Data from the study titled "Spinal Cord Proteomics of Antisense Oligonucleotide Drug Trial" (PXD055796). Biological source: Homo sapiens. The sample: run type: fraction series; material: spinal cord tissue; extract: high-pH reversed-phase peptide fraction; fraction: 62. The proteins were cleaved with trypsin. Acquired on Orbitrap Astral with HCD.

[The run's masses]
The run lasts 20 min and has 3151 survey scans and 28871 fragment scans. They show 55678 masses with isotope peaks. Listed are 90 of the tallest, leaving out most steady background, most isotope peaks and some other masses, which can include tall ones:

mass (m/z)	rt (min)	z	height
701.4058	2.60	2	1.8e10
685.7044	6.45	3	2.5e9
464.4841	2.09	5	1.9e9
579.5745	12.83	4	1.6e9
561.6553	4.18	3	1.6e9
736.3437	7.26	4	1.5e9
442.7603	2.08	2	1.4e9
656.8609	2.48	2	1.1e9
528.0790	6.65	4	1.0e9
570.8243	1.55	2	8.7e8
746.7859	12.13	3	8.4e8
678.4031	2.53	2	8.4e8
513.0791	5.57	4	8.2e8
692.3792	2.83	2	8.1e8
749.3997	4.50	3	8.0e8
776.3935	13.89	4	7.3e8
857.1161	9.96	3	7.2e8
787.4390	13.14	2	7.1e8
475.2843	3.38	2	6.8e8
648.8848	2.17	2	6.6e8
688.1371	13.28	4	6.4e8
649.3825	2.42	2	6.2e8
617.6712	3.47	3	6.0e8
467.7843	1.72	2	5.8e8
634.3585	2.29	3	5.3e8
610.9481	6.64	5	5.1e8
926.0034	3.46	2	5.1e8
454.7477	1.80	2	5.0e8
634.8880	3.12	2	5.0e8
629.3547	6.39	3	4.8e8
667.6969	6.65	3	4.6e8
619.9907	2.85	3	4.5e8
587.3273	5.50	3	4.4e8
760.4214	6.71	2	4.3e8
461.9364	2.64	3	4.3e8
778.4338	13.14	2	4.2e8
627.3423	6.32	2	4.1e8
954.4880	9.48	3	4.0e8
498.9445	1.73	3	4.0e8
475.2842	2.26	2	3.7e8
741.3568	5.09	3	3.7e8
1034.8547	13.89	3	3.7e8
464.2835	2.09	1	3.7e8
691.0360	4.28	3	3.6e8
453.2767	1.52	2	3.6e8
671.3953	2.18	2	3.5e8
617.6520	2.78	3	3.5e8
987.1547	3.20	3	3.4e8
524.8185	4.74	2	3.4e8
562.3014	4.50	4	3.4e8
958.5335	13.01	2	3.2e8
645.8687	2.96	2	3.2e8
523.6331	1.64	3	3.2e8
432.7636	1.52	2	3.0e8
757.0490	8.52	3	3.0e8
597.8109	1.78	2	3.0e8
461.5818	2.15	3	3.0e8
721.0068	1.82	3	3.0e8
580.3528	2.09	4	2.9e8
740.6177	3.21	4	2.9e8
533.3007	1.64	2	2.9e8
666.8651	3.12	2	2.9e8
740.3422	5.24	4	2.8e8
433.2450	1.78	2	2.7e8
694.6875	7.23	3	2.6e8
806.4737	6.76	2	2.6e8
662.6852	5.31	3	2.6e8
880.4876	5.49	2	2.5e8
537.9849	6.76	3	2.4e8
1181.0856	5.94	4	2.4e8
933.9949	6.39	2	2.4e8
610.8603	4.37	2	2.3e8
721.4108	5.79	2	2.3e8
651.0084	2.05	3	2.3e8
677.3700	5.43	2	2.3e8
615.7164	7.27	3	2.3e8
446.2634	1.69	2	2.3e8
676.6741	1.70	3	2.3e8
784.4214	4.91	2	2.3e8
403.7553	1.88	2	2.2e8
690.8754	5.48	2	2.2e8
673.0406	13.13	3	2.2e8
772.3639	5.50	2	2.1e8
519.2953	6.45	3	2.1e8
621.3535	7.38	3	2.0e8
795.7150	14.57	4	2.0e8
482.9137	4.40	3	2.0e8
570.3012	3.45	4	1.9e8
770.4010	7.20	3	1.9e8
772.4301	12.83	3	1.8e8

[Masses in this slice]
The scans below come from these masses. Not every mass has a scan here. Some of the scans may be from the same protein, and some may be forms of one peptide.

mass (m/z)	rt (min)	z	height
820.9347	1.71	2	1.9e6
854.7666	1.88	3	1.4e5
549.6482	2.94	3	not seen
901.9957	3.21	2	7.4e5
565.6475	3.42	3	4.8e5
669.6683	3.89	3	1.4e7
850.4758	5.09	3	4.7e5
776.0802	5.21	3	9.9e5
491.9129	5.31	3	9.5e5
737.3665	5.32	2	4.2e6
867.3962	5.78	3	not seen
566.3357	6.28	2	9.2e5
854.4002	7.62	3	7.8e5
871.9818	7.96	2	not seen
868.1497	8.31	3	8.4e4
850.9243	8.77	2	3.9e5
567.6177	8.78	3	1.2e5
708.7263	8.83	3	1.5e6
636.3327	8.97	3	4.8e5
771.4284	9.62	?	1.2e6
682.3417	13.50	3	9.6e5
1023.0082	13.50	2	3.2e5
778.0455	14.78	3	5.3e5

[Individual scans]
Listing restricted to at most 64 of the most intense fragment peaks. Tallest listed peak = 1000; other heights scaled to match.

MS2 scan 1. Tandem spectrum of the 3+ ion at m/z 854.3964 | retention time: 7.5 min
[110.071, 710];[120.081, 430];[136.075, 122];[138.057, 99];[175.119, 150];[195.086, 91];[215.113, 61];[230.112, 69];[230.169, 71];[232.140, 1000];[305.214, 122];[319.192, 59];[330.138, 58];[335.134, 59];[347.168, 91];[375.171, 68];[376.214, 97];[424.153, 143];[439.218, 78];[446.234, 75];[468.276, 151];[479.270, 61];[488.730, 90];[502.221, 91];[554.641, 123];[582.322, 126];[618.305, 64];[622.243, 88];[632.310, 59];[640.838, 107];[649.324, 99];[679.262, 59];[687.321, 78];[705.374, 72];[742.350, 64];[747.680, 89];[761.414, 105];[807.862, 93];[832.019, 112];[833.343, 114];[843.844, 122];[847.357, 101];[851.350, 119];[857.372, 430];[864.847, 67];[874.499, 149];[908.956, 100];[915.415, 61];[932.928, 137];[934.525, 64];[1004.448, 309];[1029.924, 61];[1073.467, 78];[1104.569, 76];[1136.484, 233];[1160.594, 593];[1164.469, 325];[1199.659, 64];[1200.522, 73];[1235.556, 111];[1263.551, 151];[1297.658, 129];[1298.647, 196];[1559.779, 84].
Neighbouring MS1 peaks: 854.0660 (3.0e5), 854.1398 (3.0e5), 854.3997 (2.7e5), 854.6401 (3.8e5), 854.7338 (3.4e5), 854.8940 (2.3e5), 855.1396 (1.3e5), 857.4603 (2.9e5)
Fragment assignments: 175.119 (y1); 232.140 (y2); 347.168 (y3); 446.234 (y4); 761.414 (y7); 874.499 (y8); 1160.594 (y11); 1297.658 (y12); 649.324 (y12++); 468.276 (b1); 582.322 (b2); 742.350 (b3); 857.372 (b4); 1004.448 (b5); 1164.469 (b6); 1263.551 (b7); 843.844 (b11++); 215.113 (y2-NH3); 330.138 (y3-NH3); 1136.484 (a6); 1235.556 (a7); 195.086 (internal HG); 110.071 (imm H); 120.081 (imm F); 136.075 (imm Y); 305.214 (intact tag)
Best candidate: (+304.21)-YNC(+57.02)DFC(+57.02)VHGNDITLTVDGR isolated at M+1
Probability: 99%
Other possibilities: nothing close
From: Ethanolamine-phosphate cytidylyltransferase (PCYT2, Q99447)

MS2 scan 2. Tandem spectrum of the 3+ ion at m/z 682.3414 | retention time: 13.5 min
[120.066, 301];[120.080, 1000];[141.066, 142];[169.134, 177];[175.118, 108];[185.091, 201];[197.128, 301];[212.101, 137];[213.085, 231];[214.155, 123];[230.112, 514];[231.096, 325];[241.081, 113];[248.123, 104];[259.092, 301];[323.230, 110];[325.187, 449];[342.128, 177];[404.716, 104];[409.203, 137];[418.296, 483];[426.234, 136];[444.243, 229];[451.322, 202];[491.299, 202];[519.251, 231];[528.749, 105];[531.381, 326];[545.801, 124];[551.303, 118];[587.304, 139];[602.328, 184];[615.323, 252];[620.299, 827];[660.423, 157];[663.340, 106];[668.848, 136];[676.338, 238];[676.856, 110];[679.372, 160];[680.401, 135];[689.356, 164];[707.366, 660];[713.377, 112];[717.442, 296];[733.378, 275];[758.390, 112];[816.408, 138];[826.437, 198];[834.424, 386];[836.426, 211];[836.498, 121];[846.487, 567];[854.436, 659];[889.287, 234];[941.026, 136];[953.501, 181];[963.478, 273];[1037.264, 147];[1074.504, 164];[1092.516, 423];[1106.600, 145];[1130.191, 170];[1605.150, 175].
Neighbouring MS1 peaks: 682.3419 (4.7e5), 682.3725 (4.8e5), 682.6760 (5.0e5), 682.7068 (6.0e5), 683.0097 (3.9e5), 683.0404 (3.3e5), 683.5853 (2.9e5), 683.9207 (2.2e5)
Fragment assignments: 175.118 (y1); 519.251 (y4); 620.299 (y5); 733.378 (y6); 834.424 (y7); 963.478 (y8); 1092.516 (y9); 491.299 (b1); 707.366 (b3); 854.436 (b4); 953.501 (b5); 816.408 (y7-H2O); 409.203 (y7-NH3++); 1074.504 (y9-H2O); 602.328 (b2-H2O); 689.356 (b3-H2O); 836.426 (b4-H2O); 679.372 (a3); 826.437 (a4); 676.338 (parent-H2O+++); 213.085 (internal ET-H2O); 231.096 (internal ET); 241.081 (internal EE-H2O); 259.092 (internal EE); 120.080 (imm F)
Best candidate: (+304.21)-WESFVEETLTETNR
Probability: 99%
Other possibilities: nothing close
From: Serine/threonine-protein phosphatase 6 regulatory subunit 2 (PPP6R2, O75170)

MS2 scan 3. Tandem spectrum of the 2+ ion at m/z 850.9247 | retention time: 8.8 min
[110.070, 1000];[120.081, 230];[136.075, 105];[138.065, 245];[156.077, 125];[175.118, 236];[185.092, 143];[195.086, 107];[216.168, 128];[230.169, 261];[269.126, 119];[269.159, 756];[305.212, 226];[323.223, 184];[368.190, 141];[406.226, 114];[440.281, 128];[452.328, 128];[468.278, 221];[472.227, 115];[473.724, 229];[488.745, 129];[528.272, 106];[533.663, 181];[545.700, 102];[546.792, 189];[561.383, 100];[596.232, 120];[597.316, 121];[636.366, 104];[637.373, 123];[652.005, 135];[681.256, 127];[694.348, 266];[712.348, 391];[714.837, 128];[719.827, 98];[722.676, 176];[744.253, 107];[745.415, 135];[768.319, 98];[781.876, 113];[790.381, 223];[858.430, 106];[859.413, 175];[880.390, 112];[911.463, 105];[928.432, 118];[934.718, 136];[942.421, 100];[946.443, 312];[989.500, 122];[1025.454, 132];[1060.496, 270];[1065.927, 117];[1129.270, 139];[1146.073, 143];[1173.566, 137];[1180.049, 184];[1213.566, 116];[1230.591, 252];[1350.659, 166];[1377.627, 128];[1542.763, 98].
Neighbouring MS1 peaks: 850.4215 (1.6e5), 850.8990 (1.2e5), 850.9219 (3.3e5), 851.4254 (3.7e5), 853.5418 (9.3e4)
Fragment assignments: 269.159 (y2); 528.272 (y5); 989.500 (y9); 468.278 (b1); 597.316 (b2); 712.348 (b3); 859.413 (b4); 946.443 (b5); 1060.496 (b6); 1173.566 (b7); 1230.591 (b8); 928.432 (b5-H2O); 1213.566 (b8-NH3); 440.281 (a1); 110.070 (imm H); 120.081 (imm F); 136.075 (imm Y); 305.212 (intact tag)
Best candidate: (+304.21)-YEDFSNLGTTHL
Probability: 99%
Other possibilities: nothing close
From: Cytochrome b-c1 complex subunit 2, mitochondrial (UQCRC2, P22695)

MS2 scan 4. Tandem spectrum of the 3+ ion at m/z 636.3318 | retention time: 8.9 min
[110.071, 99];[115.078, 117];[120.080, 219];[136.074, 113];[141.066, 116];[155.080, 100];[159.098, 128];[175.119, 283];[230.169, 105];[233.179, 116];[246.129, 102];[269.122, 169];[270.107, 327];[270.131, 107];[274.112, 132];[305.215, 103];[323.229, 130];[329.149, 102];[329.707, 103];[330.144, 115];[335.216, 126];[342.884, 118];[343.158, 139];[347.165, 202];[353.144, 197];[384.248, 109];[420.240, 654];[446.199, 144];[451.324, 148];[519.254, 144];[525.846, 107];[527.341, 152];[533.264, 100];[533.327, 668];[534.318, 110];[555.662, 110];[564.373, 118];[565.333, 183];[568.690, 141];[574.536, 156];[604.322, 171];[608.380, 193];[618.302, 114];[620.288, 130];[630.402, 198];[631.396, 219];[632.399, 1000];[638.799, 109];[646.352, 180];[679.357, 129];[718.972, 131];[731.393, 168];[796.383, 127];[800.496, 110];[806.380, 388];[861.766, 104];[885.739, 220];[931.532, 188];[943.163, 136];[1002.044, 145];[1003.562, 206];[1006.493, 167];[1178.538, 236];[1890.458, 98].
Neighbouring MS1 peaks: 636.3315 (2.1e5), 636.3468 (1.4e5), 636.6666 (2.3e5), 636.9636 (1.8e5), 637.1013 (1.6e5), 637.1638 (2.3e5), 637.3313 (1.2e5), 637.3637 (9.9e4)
Fragment assignments: 175.119 (y1); 347.165 (y3); 533.264 (y5); 646.352 (y6); 806.380 (y7); 1006.493 (y9); 1178.538 (y11); 420.240 (b1); 533.327 (b2); 632.399 (b3); 330.144 (y3-NH3); 270.107 (internal PGD); 305.215 (intact tag)
Best candidate: (+304.21)-DLVPGDTVC(+57.02)LSVGDR
Probability: 99%
Other possibilities: nothing close
From: Calcium-transporting ATPase type 2C member 1 (ATP2C1, P98194)

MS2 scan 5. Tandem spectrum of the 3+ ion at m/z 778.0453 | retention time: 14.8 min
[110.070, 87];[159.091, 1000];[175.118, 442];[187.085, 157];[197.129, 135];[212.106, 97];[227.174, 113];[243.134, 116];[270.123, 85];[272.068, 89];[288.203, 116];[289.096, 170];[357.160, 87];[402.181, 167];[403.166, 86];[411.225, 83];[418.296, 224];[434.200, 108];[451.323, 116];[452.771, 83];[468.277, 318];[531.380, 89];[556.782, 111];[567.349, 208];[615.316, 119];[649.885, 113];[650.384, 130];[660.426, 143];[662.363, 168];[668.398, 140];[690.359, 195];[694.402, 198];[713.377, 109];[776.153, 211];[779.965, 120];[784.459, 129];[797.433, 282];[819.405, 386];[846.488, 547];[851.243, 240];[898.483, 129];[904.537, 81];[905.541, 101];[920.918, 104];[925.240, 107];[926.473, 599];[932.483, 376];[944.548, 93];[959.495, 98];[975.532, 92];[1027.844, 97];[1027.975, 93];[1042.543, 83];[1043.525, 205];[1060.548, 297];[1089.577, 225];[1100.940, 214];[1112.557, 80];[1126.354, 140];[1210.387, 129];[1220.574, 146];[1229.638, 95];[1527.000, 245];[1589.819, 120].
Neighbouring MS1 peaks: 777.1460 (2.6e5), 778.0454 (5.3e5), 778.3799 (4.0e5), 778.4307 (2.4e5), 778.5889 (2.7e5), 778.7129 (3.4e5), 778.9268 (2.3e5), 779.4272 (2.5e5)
Fragment assignments: 175.118 (y1); 288.203 (y2); 690.359 (y5); 819.405 (y6); 932.483 (y7); 1060.548 (y8); 1220.574 (y9); 468.277 (b1); 567.349 (b2); 668.398 (b3); 797.433 (b4); 926.473 (b5); 1112.557 (b6); 1042.543 (y8-H2O); 1043.525 (y8-NH3); 650.384 (b3-H2O); 898.483 (a5); 227.174 (internal LL); 243.134 (internal IE); 289.096 (internal C(+57.02)Q); 402.181 (internal C(+57.02)QI); 403.166 (internal IEC(+57.02)); 159.091 (imm W)
Best candidate: (+304.21)-YVTEEWC(+57.02)QIEC(+57.02)ELLR
Probability: 99%
Other possibilities: nothing close
From: WD repeat and FYVE domain-containing protein 3 (WDFY3, Q8IZQ1)

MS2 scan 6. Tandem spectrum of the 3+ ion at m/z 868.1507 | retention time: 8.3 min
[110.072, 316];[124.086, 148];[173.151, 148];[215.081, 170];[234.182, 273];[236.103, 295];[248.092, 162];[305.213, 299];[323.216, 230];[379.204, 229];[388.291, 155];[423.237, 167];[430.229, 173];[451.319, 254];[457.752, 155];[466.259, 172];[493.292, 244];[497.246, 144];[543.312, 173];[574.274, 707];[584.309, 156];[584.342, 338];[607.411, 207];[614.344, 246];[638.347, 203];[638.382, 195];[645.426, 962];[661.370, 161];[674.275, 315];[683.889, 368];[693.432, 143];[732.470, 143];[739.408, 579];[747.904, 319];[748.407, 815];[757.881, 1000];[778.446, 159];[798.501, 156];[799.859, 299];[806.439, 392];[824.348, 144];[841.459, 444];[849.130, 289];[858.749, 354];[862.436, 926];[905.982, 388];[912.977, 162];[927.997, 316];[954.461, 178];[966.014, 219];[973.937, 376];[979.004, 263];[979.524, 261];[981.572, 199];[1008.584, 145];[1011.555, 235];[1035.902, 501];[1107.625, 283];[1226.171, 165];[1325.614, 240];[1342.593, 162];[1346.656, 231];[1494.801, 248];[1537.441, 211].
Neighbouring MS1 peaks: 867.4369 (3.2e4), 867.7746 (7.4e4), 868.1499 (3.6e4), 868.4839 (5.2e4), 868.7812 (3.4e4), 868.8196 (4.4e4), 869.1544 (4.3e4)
Fragment assignments: 451.319 (y1); 645.426 (y3); 323.216 (y3++); 1107.625 (y7); 683.889 (b6++); 748.407 (b7++); 841.459 (b9++); 979.524 (b11++); 739.408 (b7-H2O++); 905.982 (b10-H2O++); 305.213 (intact tag)
Best candidate: (+304.21)-EK(+304.21)EEELEVSFEPPK(+304.21)
Probability: 90%
Other possibilities: nothing close
From: 2'-5'-oligoadenylate synthase 2 (OAS2, P29728)

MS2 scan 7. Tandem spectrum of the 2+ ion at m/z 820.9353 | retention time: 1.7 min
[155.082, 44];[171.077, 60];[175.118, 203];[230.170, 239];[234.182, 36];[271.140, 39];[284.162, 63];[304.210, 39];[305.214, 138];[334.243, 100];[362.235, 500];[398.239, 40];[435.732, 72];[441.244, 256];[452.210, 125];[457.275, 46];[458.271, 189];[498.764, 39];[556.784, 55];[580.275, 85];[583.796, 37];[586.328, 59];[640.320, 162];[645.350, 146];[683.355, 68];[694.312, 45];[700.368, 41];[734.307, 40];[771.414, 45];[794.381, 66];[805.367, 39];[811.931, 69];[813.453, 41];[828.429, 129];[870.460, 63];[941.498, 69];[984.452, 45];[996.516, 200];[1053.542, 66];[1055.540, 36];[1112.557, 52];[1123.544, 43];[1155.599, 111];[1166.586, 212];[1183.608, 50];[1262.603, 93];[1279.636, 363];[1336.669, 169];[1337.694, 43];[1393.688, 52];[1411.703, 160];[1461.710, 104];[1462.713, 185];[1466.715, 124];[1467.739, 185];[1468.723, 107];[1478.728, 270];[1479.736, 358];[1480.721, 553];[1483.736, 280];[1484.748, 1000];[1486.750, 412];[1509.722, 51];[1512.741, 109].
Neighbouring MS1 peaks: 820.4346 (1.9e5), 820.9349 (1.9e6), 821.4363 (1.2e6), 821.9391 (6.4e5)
Fragment assignments: 175.118 (y1); 458.271 (y4); 586.328 (y6); 700.368 (y7); 771.414 (y8); 828.429 (y9); 996.516 (y11); 498.764 (y11++); 1053.542 (y12); 1166.586 (y13); 583.796 (y13++); 1279.636 (y14); 640.320 (y14++); 362.235 (b1); 645.350 (b4); 870.460 (b7); 941.498 (b8); 1055.540 (b9); 1112.557 (b10); 1183.608 (b11); 441.244 (y4-NH3); 1262.603 (y14-NH3); 457.275 (b2-H2O); 334.243 (a1); 1155.599 (a11); 811.931 (parent-H2O++); 452.210 (internal P(+15.99)P(+15.99)GPA); 305.214 (intact tag)
Best candidate: (+304.21)-GP(+15.99)P(+15.99)GPAGANGAP(+15.99)GLR
Probability: 75%
Other possibilities: nothing close
From: Collagen alpha-1(III) chain (COL3A1, P02461), if the peptide is right

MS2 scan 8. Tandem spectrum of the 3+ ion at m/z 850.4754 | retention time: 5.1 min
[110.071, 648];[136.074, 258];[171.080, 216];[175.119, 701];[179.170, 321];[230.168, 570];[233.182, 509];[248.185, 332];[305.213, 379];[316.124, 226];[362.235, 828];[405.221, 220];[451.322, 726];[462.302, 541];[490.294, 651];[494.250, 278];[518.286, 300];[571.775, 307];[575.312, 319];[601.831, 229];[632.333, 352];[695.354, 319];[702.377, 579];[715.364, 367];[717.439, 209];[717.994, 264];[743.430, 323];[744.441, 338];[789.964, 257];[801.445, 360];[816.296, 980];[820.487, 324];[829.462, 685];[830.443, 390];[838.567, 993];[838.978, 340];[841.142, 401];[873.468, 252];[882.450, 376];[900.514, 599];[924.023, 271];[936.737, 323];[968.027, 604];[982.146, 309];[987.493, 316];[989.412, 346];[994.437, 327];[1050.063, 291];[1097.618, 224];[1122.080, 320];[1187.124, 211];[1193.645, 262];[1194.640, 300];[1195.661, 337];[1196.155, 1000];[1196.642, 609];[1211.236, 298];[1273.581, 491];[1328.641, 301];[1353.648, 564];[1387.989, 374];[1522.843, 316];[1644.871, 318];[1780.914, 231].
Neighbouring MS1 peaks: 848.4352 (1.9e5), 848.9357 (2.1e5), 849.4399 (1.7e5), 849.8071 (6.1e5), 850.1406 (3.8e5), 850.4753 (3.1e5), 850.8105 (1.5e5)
Fragment assignments: 451.322 (y1); 873.468 (b5); 1050.063 (b13++); 136.074 (imm Y); 305.213 (intact tag)
Best candidate: (+304.21)-NVEPENMSGYIK(+304.21)QK(+304.21)
Probability: 50%
Other possibilities: nothing close
From: Cilia- and flagella-associated protein 100 (CFAP100, Q494V2), if the peptide is right
Looks chimeric with: (+304.21)-GQPDVVVK(+304.21)EDEEYK(+304.21), charge 3, m/z 849.81; its peaks: 490.294 (b2); 702.377 (b4); 743.430 (y3); 801.445 (b5); 900.514 (b6); 987.493 (y5)

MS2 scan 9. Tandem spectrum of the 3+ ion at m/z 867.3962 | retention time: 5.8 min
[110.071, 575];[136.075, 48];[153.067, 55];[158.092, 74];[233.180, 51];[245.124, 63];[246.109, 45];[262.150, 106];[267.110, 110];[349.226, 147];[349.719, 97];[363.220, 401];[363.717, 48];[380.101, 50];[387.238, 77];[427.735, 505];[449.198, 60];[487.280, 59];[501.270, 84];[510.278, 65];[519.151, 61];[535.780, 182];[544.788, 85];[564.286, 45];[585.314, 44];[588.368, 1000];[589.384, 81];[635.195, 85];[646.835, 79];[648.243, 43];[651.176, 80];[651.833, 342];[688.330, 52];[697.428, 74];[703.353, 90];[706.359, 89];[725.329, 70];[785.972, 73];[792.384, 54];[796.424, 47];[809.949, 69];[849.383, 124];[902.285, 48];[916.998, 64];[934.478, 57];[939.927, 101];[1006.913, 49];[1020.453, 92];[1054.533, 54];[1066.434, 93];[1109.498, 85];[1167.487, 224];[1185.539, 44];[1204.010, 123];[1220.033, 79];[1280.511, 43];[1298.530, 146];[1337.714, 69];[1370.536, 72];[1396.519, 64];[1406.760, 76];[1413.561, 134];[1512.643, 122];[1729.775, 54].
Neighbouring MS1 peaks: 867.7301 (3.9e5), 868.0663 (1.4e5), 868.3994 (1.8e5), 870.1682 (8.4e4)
Fragment assignments: 262.150 (y2); 849.383 (y8); 1066.434 (y10); 1167.487 (y11); 1298.530 (y12); 1413.561 (y13); 1512.643 (y14); 1006.913 (y18++); 588.368 (b2); 363.220 (b3++); 427.735 (b4++); 501.270 (b5++); 544.788 (b6++); 651.833 (b8++); 1020.453 (b15++); 158.092 (y1-NH3); 245.124 (y2-NH3); 1280.511 (y12-H2O); 1396.519 (y13-NH3); 535.780 (b6-H2O++); 585.314 (b7-H2O++); 697.428 (a3); 267.110 (internal HE); 110.071 (imm H)
Best candidate: (+42.01)-P(+15.99)K(+304.21)HEFSVDMTC(+57.02)GGC(+57.02)AEAVSR
Probability: 98%
Other possibilities: nothing close
From: Copper transport protein ATOX1 (ATOX1, O00244)

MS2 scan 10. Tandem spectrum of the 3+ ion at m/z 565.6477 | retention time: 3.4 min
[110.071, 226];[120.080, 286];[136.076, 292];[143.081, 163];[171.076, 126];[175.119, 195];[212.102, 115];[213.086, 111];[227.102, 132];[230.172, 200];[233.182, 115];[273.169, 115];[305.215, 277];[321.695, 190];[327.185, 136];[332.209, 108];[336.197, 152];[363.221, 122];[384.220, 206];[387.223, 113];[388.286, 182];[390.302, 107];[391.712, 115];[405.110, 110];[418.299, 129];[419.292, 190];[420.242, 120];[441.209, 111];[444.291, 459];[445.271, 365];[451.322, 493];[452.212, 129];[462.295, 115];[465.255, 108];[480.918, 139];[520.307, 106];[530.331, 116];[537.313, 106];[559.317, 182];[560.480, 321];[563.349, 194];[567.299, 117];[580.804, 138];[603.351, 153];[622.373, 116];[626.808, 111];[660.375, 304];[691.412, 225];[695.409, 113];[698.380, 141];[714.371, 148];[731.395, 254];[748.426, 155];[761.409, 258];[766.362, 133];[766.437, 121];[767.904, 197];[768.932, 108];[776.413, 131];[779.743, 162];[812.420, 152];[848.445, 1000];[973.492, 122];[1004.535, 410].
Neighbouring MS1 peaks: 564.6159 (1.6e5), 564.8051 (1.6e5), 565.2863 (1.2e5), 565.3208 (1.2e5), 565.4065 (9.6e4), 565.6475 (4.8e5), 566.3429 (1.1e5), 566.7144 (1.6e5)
Fragment assignments: 175.119 (y1); 444.291 (y4); 559.317 (y5); 660.375 (y6); 761.409 (y7); 848.445 (y8); 1004.535 (y10); 462.295 (b1); 563.349 (b2); 691.412 (b3); 748.426 (b4); 465.255 (y9-H2O++); 273.169 (b2-H2O++); 731.395 (b4-NH3); 305.215 (intact tag)
Best candidate: (+304.21)-R(+0.98)TQGVSTTDLVGR
Probability: 90%
Other possibilities: nothing close
From: Ethanolamine-phosphate cytidylyltransferase (PCYT2, Q99447)

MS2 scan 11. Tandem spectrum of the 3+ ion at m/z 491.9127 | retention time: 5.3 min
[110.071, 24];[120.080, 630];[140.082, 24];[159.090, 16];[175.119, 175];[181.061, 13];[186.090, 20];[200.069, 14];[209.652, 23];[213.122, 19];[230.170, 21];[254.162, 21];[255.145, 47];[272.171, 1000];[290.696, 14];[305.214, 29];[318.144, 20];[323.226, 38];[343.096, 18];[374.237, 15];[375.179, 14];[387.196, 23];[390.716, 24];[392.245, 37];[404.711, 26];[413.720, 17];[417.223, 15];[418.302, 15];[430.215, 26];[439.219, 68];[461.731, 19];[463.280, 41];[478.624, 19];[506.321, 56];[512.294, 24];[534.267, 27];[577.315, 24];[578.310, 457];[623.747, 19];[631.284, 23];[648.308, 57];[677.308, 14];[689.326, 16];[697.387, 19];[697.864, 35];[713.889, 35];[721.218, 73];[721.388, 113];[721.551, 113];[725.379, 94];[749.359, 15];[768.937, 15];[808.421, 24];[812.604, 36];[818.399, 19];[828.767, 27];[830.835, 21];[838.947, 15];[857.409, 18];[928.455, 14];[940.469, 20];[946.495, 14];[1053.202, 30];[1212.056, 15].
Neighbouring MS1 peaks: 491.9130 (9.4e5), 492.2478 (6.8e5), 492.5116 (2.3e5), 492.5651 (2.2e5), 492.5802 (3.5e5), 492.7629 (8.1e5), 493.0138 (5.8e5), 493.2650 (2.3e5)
Fragment assignments: 175.119 (y1); 272.171 (y2); 387.196 (y3); 534.267 (y4); 648.308 (y5); 749.359 (y6); 375.179 (y6++); 392.245 (b1); 463.280 (b2); 578.310 (b3); 725.379 (b4); 940.469 (b6); 254.162 (y2-H2O); 255.145 (y2-NH3); 631.284 (y5-NH3); 808.421 (b5-H2O); 697.387 (a4); 120.080 (imm F); 305.214 (intact tag)
Best candidate: (+304.21)-SADFTNFDPR
Probability: 99%
Other possibilities: nothing close
From: Carbonic anhydrase 2 (CA2, P00918)

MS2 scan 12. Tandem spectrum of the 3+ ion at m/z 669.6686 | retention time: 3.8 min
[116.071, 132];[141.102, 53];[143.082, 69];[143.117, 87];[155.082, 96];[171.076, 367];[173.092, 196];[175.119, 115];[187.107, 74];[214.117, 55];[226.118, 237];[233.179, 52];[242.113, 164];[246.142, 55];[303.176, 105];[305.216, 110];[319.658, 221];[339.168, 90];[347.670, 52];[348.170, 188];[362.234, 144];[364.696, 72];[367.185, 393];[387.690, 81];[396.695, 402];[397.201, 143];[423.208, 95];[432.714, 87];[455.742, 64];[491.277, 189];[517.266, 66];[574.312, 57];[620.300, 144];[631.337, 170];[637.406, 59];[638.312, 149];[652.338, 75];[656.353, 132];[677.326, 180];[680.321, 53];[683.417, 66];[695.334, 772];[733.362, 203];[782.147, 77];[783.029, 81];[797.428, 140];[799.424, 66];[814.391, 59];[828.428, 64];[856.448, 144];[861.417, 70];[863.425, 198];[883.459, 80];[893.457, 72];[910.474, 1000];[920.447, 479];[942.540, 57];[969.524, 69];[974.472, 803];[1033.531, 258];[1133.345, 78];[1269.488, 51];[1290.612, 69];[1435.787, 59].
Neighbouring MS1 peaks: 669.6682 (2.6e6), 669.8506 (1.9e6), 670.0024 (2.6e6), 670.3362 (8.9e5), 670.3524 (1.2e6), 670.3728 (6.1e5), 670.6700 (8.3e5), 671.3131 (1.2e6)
Fragment assignments: 175.119 (y1); 303.176 (y3); 733.362 (y7); 367.185 (y7++); 861.417 (y9); 974.472 (y10); 362.234 (b1); 491.277 (b2); 638.312 (b3); 695.334 (b4); 863.425 (b6); 920.447 (b7); 1033.531 (b8); 797.428 (y9-CH4SO); 910.474 (y10-CH4SO); 814.391 (y17-H2O++); 574.312 (b3-CH4SO); 620.300 (b3-H2O); 631.337 (b4-CH4SO); 677.326 (b4-H2O); 799.424 (b6-CH4SO); 856.448 (b7-CH4SO); 969.524 (b8-CH4SO); 143.082 (internal P(+15.99)G-CO); 155.082 (internal GP); 171.076 (internal P(+15.99)G); 226.118 (internal GPA); 242.113 (internal P(+15.99)GA)
Best candidate: (+304.21)-GEM(+15.99)GPAGIP(+15.99)GAP(+15.99)GLM(+15.99)GAR
Probability: 75%
Other possibilities: nothing close
From: Collagen alpha-1(III) chain (COL3A1, P02461), if the peptide is right

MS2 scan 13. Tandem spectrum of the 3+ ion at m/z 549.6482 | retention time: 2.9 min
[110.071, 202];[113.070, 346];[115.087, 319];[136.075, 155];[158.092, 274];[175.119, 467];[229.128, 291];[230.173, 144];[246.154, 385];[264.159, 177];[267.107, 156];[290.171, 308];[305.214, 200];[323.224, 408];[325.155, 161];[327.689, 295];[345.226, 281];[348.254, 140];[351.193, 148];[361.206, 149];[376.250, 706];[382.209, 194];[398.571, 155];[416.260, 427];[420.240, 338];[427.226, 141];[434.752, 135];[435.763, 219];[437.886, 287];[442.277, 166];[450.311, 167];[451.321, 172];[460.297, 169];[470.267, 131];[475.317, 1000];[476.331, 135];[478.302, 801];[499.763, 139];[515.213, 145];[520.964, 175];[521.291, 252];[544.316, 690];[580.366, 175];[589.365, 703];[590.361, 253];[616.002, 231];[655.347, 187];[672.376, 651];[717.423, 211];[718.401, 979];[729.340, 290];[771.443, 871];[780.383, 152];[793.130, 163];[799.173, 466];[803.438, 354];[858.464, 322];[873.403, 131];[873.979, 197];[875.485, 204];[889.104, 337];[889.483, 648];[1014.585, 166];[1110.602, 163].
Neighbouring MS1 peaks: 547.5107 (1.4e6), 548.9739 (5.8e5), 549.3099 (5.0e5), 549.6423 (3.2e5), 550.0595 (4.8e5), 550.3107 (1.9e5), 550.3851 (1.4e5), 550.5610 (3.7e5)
Fragment assignments: 175.119 (y1); 246.154 (y2); 345.226 (y3); 416.260 (y4); 544.316 (y5); 672.376 (y6); 771.443 (y7); 376.250 (b1); 475.317 (b2); 875.485 (b5); 158.092 (y1-NH3); 229.128 (y2-NH3); 655.347 (y6-NH3); 858.464 (b5-NH3); 348.254 (a1); 427.226 (internal VQQA); 305.214 (intact tag)
Best candidate: (+304.21)-AVN(+0.98)ERVQQAVAR isolated at M+1
Probability: 75%
Other possibilities: (+304.21)-AVNERVQQAVAR isolated at M+2 [15%]
The 1 Da shift has two readings: isotope or deamidation.
From: Pyridoxal phosphate homeostasis protein (PLPBP, O94903)

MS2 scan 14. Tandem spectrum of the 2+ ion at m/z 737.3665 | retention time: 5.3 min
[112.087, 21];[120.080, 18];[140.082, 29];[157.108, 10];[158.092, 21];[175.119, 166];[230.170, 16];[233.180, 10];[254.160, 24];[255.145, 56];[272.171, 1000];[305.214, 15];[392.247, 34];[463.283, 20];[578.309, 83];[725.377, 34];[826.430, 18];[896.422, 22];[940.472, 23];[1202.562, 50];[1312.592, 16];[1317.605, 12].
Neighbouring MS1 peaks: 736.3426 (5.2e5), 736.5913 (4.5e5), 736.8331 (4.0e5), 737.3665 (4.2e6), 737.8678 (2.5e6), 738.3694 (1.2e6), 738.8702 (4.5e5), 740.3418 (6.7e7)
Same neutral mass as scan 11, in a different charge state and at about the same time. Shared peaks include scan 11's b1, b2, b3, b4, b6, y1 and y2.
Fragment assignments: 175.119 (y1); 272.171 (y2); 896.422 (y7); 392.247 (b1); 463.283 (b2); 578.309 (b3); 725.377 (b4); 826.430 (b5); 940.472 (b6); 1202.562 (b8); 157.108 (y1-H2O); 158.092 (y1-NH3); 254.160 (y2-H2O); 255.145 (y2-NH3); 112.087 (imm R-NH3); 120.080 (imm F); 305.214 (intact tag)
Best candidate: (+304.21)-SADFTNFDPR
Probability: 99%
Other possibilities: nothing close
From: Carbonic anhydrase 2 (CA2, P00918)

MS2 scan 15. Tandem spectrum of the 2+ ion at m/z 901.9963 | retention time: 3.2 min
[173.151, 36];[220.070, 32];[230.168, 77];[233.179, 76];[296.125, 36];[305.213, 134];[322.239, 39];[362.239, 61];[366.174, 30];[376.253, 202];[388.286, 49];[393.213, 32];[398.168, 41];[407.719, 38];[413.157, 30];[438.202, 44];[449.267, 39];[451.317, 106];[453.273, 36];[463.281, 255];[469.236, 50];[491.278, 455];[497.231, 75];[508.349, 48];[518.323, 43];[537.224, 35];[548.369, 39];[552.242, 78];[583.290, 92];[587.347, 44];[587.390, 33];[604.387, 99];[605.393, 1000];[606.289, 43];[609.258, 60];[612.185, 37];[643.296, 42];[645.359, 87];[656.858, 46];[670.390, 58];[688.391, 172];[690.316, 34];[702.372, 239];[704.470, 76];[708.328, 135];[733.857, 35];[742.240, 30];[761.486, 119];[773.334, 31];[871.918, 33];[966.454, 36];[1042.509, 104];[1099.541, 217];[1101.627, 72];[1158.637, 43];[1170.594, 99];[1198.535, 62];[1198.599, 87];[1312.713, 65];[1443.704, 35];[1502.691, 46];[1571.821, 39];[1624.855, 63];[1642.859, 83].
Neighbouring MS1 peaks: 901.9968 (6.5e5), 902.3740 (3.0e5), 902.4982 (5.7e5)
Fragment assignments: 451.317 (y1); 508.349 (y2); 605.393 (y3); 704.470 (y4); 761.486 (y5); 1101.627 (y9); 1158.637 (y10); 1312.713 (y12); 656.858 (y12++); 362.239 (b1); 491.278 (b2); 645.359 (b4); 702.372 (b5); 1042.509 (b9); 1099.541 (b10); 1198.599 (b11); 463.281 (a2); 366.174 (internal PGGPG); 398.168 (internal PGADG); 497.231 (internal PGADGV); 305.213 (intact tag)
Best candidate: (+304.21)-GEPGGPGADGVPGK(+304.21)
Probability: 99%
Other possibilities: nothing close
From: Collagen alpha-1(III) chain (COL3A1, P02461)

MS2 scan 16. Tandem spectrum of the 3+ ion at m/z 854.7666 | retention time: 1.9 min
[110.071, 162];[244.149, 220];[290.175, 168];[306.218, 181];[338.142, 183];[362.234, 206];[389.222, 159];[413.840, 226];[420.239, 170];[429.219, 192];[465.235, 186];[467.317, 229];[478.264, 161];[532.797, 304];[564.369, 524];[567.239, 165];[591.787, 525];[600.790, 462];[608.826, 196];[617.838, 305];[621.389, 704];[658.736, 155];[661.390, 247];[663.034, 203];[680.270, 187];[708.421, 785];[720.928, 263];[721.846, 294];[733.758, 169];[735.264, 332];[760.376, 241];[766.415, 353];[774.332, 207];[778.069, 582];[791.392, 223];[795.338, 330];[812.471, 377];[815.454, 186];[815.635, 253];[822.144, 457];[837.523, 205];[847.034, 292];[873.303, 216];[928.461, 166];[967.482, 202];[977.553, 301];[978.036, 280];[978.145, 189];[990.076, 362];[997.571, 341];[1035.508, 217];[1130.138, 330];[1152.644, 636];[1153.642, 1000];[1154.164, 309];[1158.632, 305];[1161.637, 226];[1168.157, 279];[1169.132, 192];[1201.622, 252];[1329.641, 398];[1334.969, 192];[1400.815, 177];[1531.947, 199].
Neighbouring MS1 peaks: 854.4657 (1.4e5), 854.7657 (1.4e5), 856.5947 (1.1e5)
Fragment assignments: 564.369 (y2); 621.389 (y3); 708.421 (y4); 977.553 (y7); 532.797 (y8++); 617.838 (y10++); 420.239 (b1); 760.376 (b5); 928.461 (b7); 608.826 (y10-H2O++); 967.482 (b8-H2O)
Best candidate: (+304.21)-DGP(+15.99)P(+15.99)GPAGNTGAP(+15.99)GSP(+15.99)GVSGP(+15.99)K(+304.21)
Probability: 35%
Other possibilities: nothing close
From: Collagen alpha-1(III) chain (COL3A1, P02461), if the peptide is right

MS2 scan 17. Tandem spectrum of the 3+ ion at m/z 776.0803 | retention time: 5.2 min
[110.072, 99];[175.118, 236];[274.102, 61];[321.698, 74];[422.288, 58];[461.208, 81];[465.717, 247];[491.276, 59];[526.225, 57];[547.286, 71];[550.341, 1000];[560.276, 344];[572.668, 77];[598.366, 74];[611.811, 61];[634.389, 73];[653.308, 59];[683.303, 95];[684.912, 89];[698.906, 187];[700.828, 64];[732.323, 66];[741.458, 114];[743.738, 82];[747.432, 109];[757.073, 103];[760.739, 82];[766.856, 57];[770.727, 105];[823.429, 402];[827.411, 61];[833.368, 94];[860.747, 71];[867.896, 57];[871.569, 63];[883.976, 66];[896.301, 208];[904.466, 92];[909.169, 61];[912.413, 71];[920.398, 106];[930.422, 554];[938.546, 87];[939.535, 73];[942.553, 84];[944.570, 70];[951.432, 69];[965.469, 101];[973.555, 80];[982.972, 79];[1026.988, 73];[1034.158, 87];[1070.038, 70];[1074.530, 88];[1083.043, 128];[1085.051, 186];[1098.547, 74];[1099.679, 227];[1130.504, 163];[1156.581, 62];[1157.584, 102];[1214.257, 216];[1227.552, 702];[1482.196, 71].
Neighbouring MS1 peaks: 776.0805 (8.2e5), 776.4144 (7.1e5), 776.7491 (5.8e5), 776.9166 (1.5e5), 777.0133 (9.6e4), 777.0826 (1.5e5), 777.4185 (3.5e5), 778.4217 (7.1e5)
Fragment assignments: 175.118 (y1); 461.208 (y5); 560.276 (y6); 732.323 (y8); 833.368 (y9); 930.422 (y10); 465.717 (y10++); 1130.504 (y12); 1227.552 (y13); 871.569 (b5); 1099.679 (b7); 550.341 (b7++); 634.389 (b9++); 698.906 (b10++); 747.432 (b11++); 883.976 (b14++); 912.413 (y10-H2O); 321.698 (b3-NH3++); 741.458 (b4-NH3); 274.102 (internal TGD)
Best candidate: (+304.21)-TRPVILDPAEPTGDVGGGDR
Probability: 99%
Other possibilities: nothing close
From: 2'-5'-oligoadenylate synthase 2 (OAS2, P29728)

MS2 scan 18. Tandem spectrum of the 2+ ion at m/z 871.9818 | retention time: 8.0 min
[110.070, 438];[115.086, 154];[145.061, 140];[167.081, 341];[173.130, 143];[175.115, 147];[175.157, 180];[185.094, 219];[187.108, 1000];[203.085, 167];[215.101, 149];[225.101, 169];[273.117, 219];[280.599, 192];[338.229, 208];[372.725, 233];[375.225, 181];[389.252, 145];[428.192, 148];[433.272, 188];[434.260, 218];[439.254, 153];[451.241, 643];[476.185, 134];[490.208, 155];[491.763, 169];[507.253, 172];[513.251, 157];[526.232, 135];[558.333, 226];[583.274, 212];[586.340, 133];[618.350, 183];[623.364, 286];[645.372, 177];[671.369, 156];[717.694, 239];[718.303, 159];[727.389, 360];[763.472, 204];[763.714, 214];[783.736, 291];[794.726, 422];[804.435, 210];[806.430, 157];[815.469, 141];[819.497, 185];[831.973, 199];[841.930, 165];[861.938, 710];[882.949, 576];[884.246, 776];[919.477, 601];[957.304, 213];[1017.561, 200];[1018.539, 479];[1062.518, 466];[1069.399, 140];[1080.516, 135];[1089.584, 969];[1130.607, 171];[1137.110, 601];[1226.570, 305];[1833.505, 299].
Fragment assignments: 187.108 (y2); 433.272 (b1); 618.350 (b3); 919.477 (b6); 1018.539 (b7); 1089.584 (b8)
Best candidate: (+304.21)-QGQETAVAPSLVAPA
Probability: 35%
Other possibilities: nothing close
From: Microtubule-associated protein RP/EB family member 1 (MAPRE1, Q15691), if the peptide is right

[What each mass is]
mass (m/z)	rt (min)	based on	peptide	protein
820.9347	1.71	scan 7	(+304.21)-GP(+15.99)P(+15.99)GPAGANGAP(+15.99)GLR (uncertain)	COL3A1, if the peptide is right
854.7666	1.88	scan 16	(+304.21)-DGP(+15.99)P(+15.99)GPAGNTGAP(+15.99)GSP(+15.99)GVSGP(+15.99)K(+304.21) (only a guess)	COL3A1, if the peptide is right
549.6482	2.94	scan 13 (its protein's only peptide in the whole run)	(+304.21)-AVN(+0.98)ERVQQAVAR isolated at M+1 (uncertain)	PLPBP (rests on one peptide)
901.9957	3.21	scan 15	(+304.21)-GEPGGPGADGVPGK(+304.21)	COL3A1
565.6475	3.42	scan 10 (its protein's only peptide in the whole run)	(+304.21)-R(+0.98)TQGVSTTDLVGR	PCYT2 (rests on one peptide)
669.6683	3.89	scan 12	(+304.21)-GEM(+15.99)GPAGIP(+15.99)GAP(+15.99)GLM(+15.99)GAR (uncertain)	COL3A1, if the peptide is right
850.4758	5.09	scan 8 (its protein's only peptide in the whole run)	(+304.21)-NVEPENMSGYIK(+304.21)QK(+304.21) (uncertain)	CFAP100, if the peptide is right (rests on one peptide)
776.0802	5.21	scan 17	(+304.21)-TRPVILDPAEPTGDVGGGDR	OAS2
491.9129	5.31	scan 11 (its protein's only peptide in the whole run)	(+304.21)-SADFTNFDPR	CA2 (rests on one peptide)
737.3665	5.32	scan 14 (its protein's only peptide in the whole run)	(+304.21)-SADFTNFDPR	CA2 (rests on one peptide)
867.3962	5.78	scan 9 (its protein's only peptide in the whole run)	(+42.01)-P(+15.99)K(+304.21)HEFSVDMTC(+57.02)GGC(+57.02)AEAVSR	ATOX1 (rests on one peptide)
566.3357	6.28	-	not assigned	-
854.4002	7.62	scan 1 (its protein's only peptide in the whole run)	(+304.21)-YNC(+57.02)DFC(+57.02)VHGNDITLTVDGR isolated at M+1	PCYT2 (rests on one peptide)
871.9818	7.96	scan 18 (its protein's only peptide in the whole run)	(+304.21)-QGQETAVAPSLVAPA (only a guess)	MAPRE1, if the peptide is right (rests on one peptide)
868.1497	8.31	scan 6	(+304.21)-EK(+304.21)EEELEVSFEPPK(+304.21)	OAS2
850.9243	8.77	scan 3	(+304.21)-YEDFSNLGTTHL	UQCRC2
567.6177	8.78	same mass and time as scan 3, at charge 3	(+304.21)-YEDFSNLGTTHL	UQCRC2
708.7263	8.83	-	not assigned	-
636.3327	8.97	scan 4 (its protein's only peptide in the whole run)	(+304.21)-DLVPGDTVC(+57.02)LSVGDR	ATP2C1 (rests on one peptide)
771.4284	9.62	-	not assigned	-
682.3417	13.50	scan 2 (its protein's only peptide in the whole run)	(+304.21)-WESFVEETLTETNR	PPP6R2 (rests on one peptide)
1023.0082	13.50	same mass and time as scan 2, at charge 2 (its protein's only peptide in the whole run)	(+304.21)-WESFVEETLTETNR	PPP6R2 (rests on one peptide)
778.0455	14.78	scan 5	(+304.21)-YVTEEWC(+57.02)QIEC(+57.02)ELLR	WDFY3

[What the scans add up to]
- Scans 1 and 10: 2 peptides of Ethanolamine-phosphate cytidylyltransferase (PCYT2, Q99447). These scans cover residues 105-123 and 140-152 of its 389 residues.
- Scans 6 and 17: 2 peptides of 2'-5'-oligoadenylate synthase 2 (OAS2, P29728). These scans cover residues 445-458 and 631-650 of its 719 residues.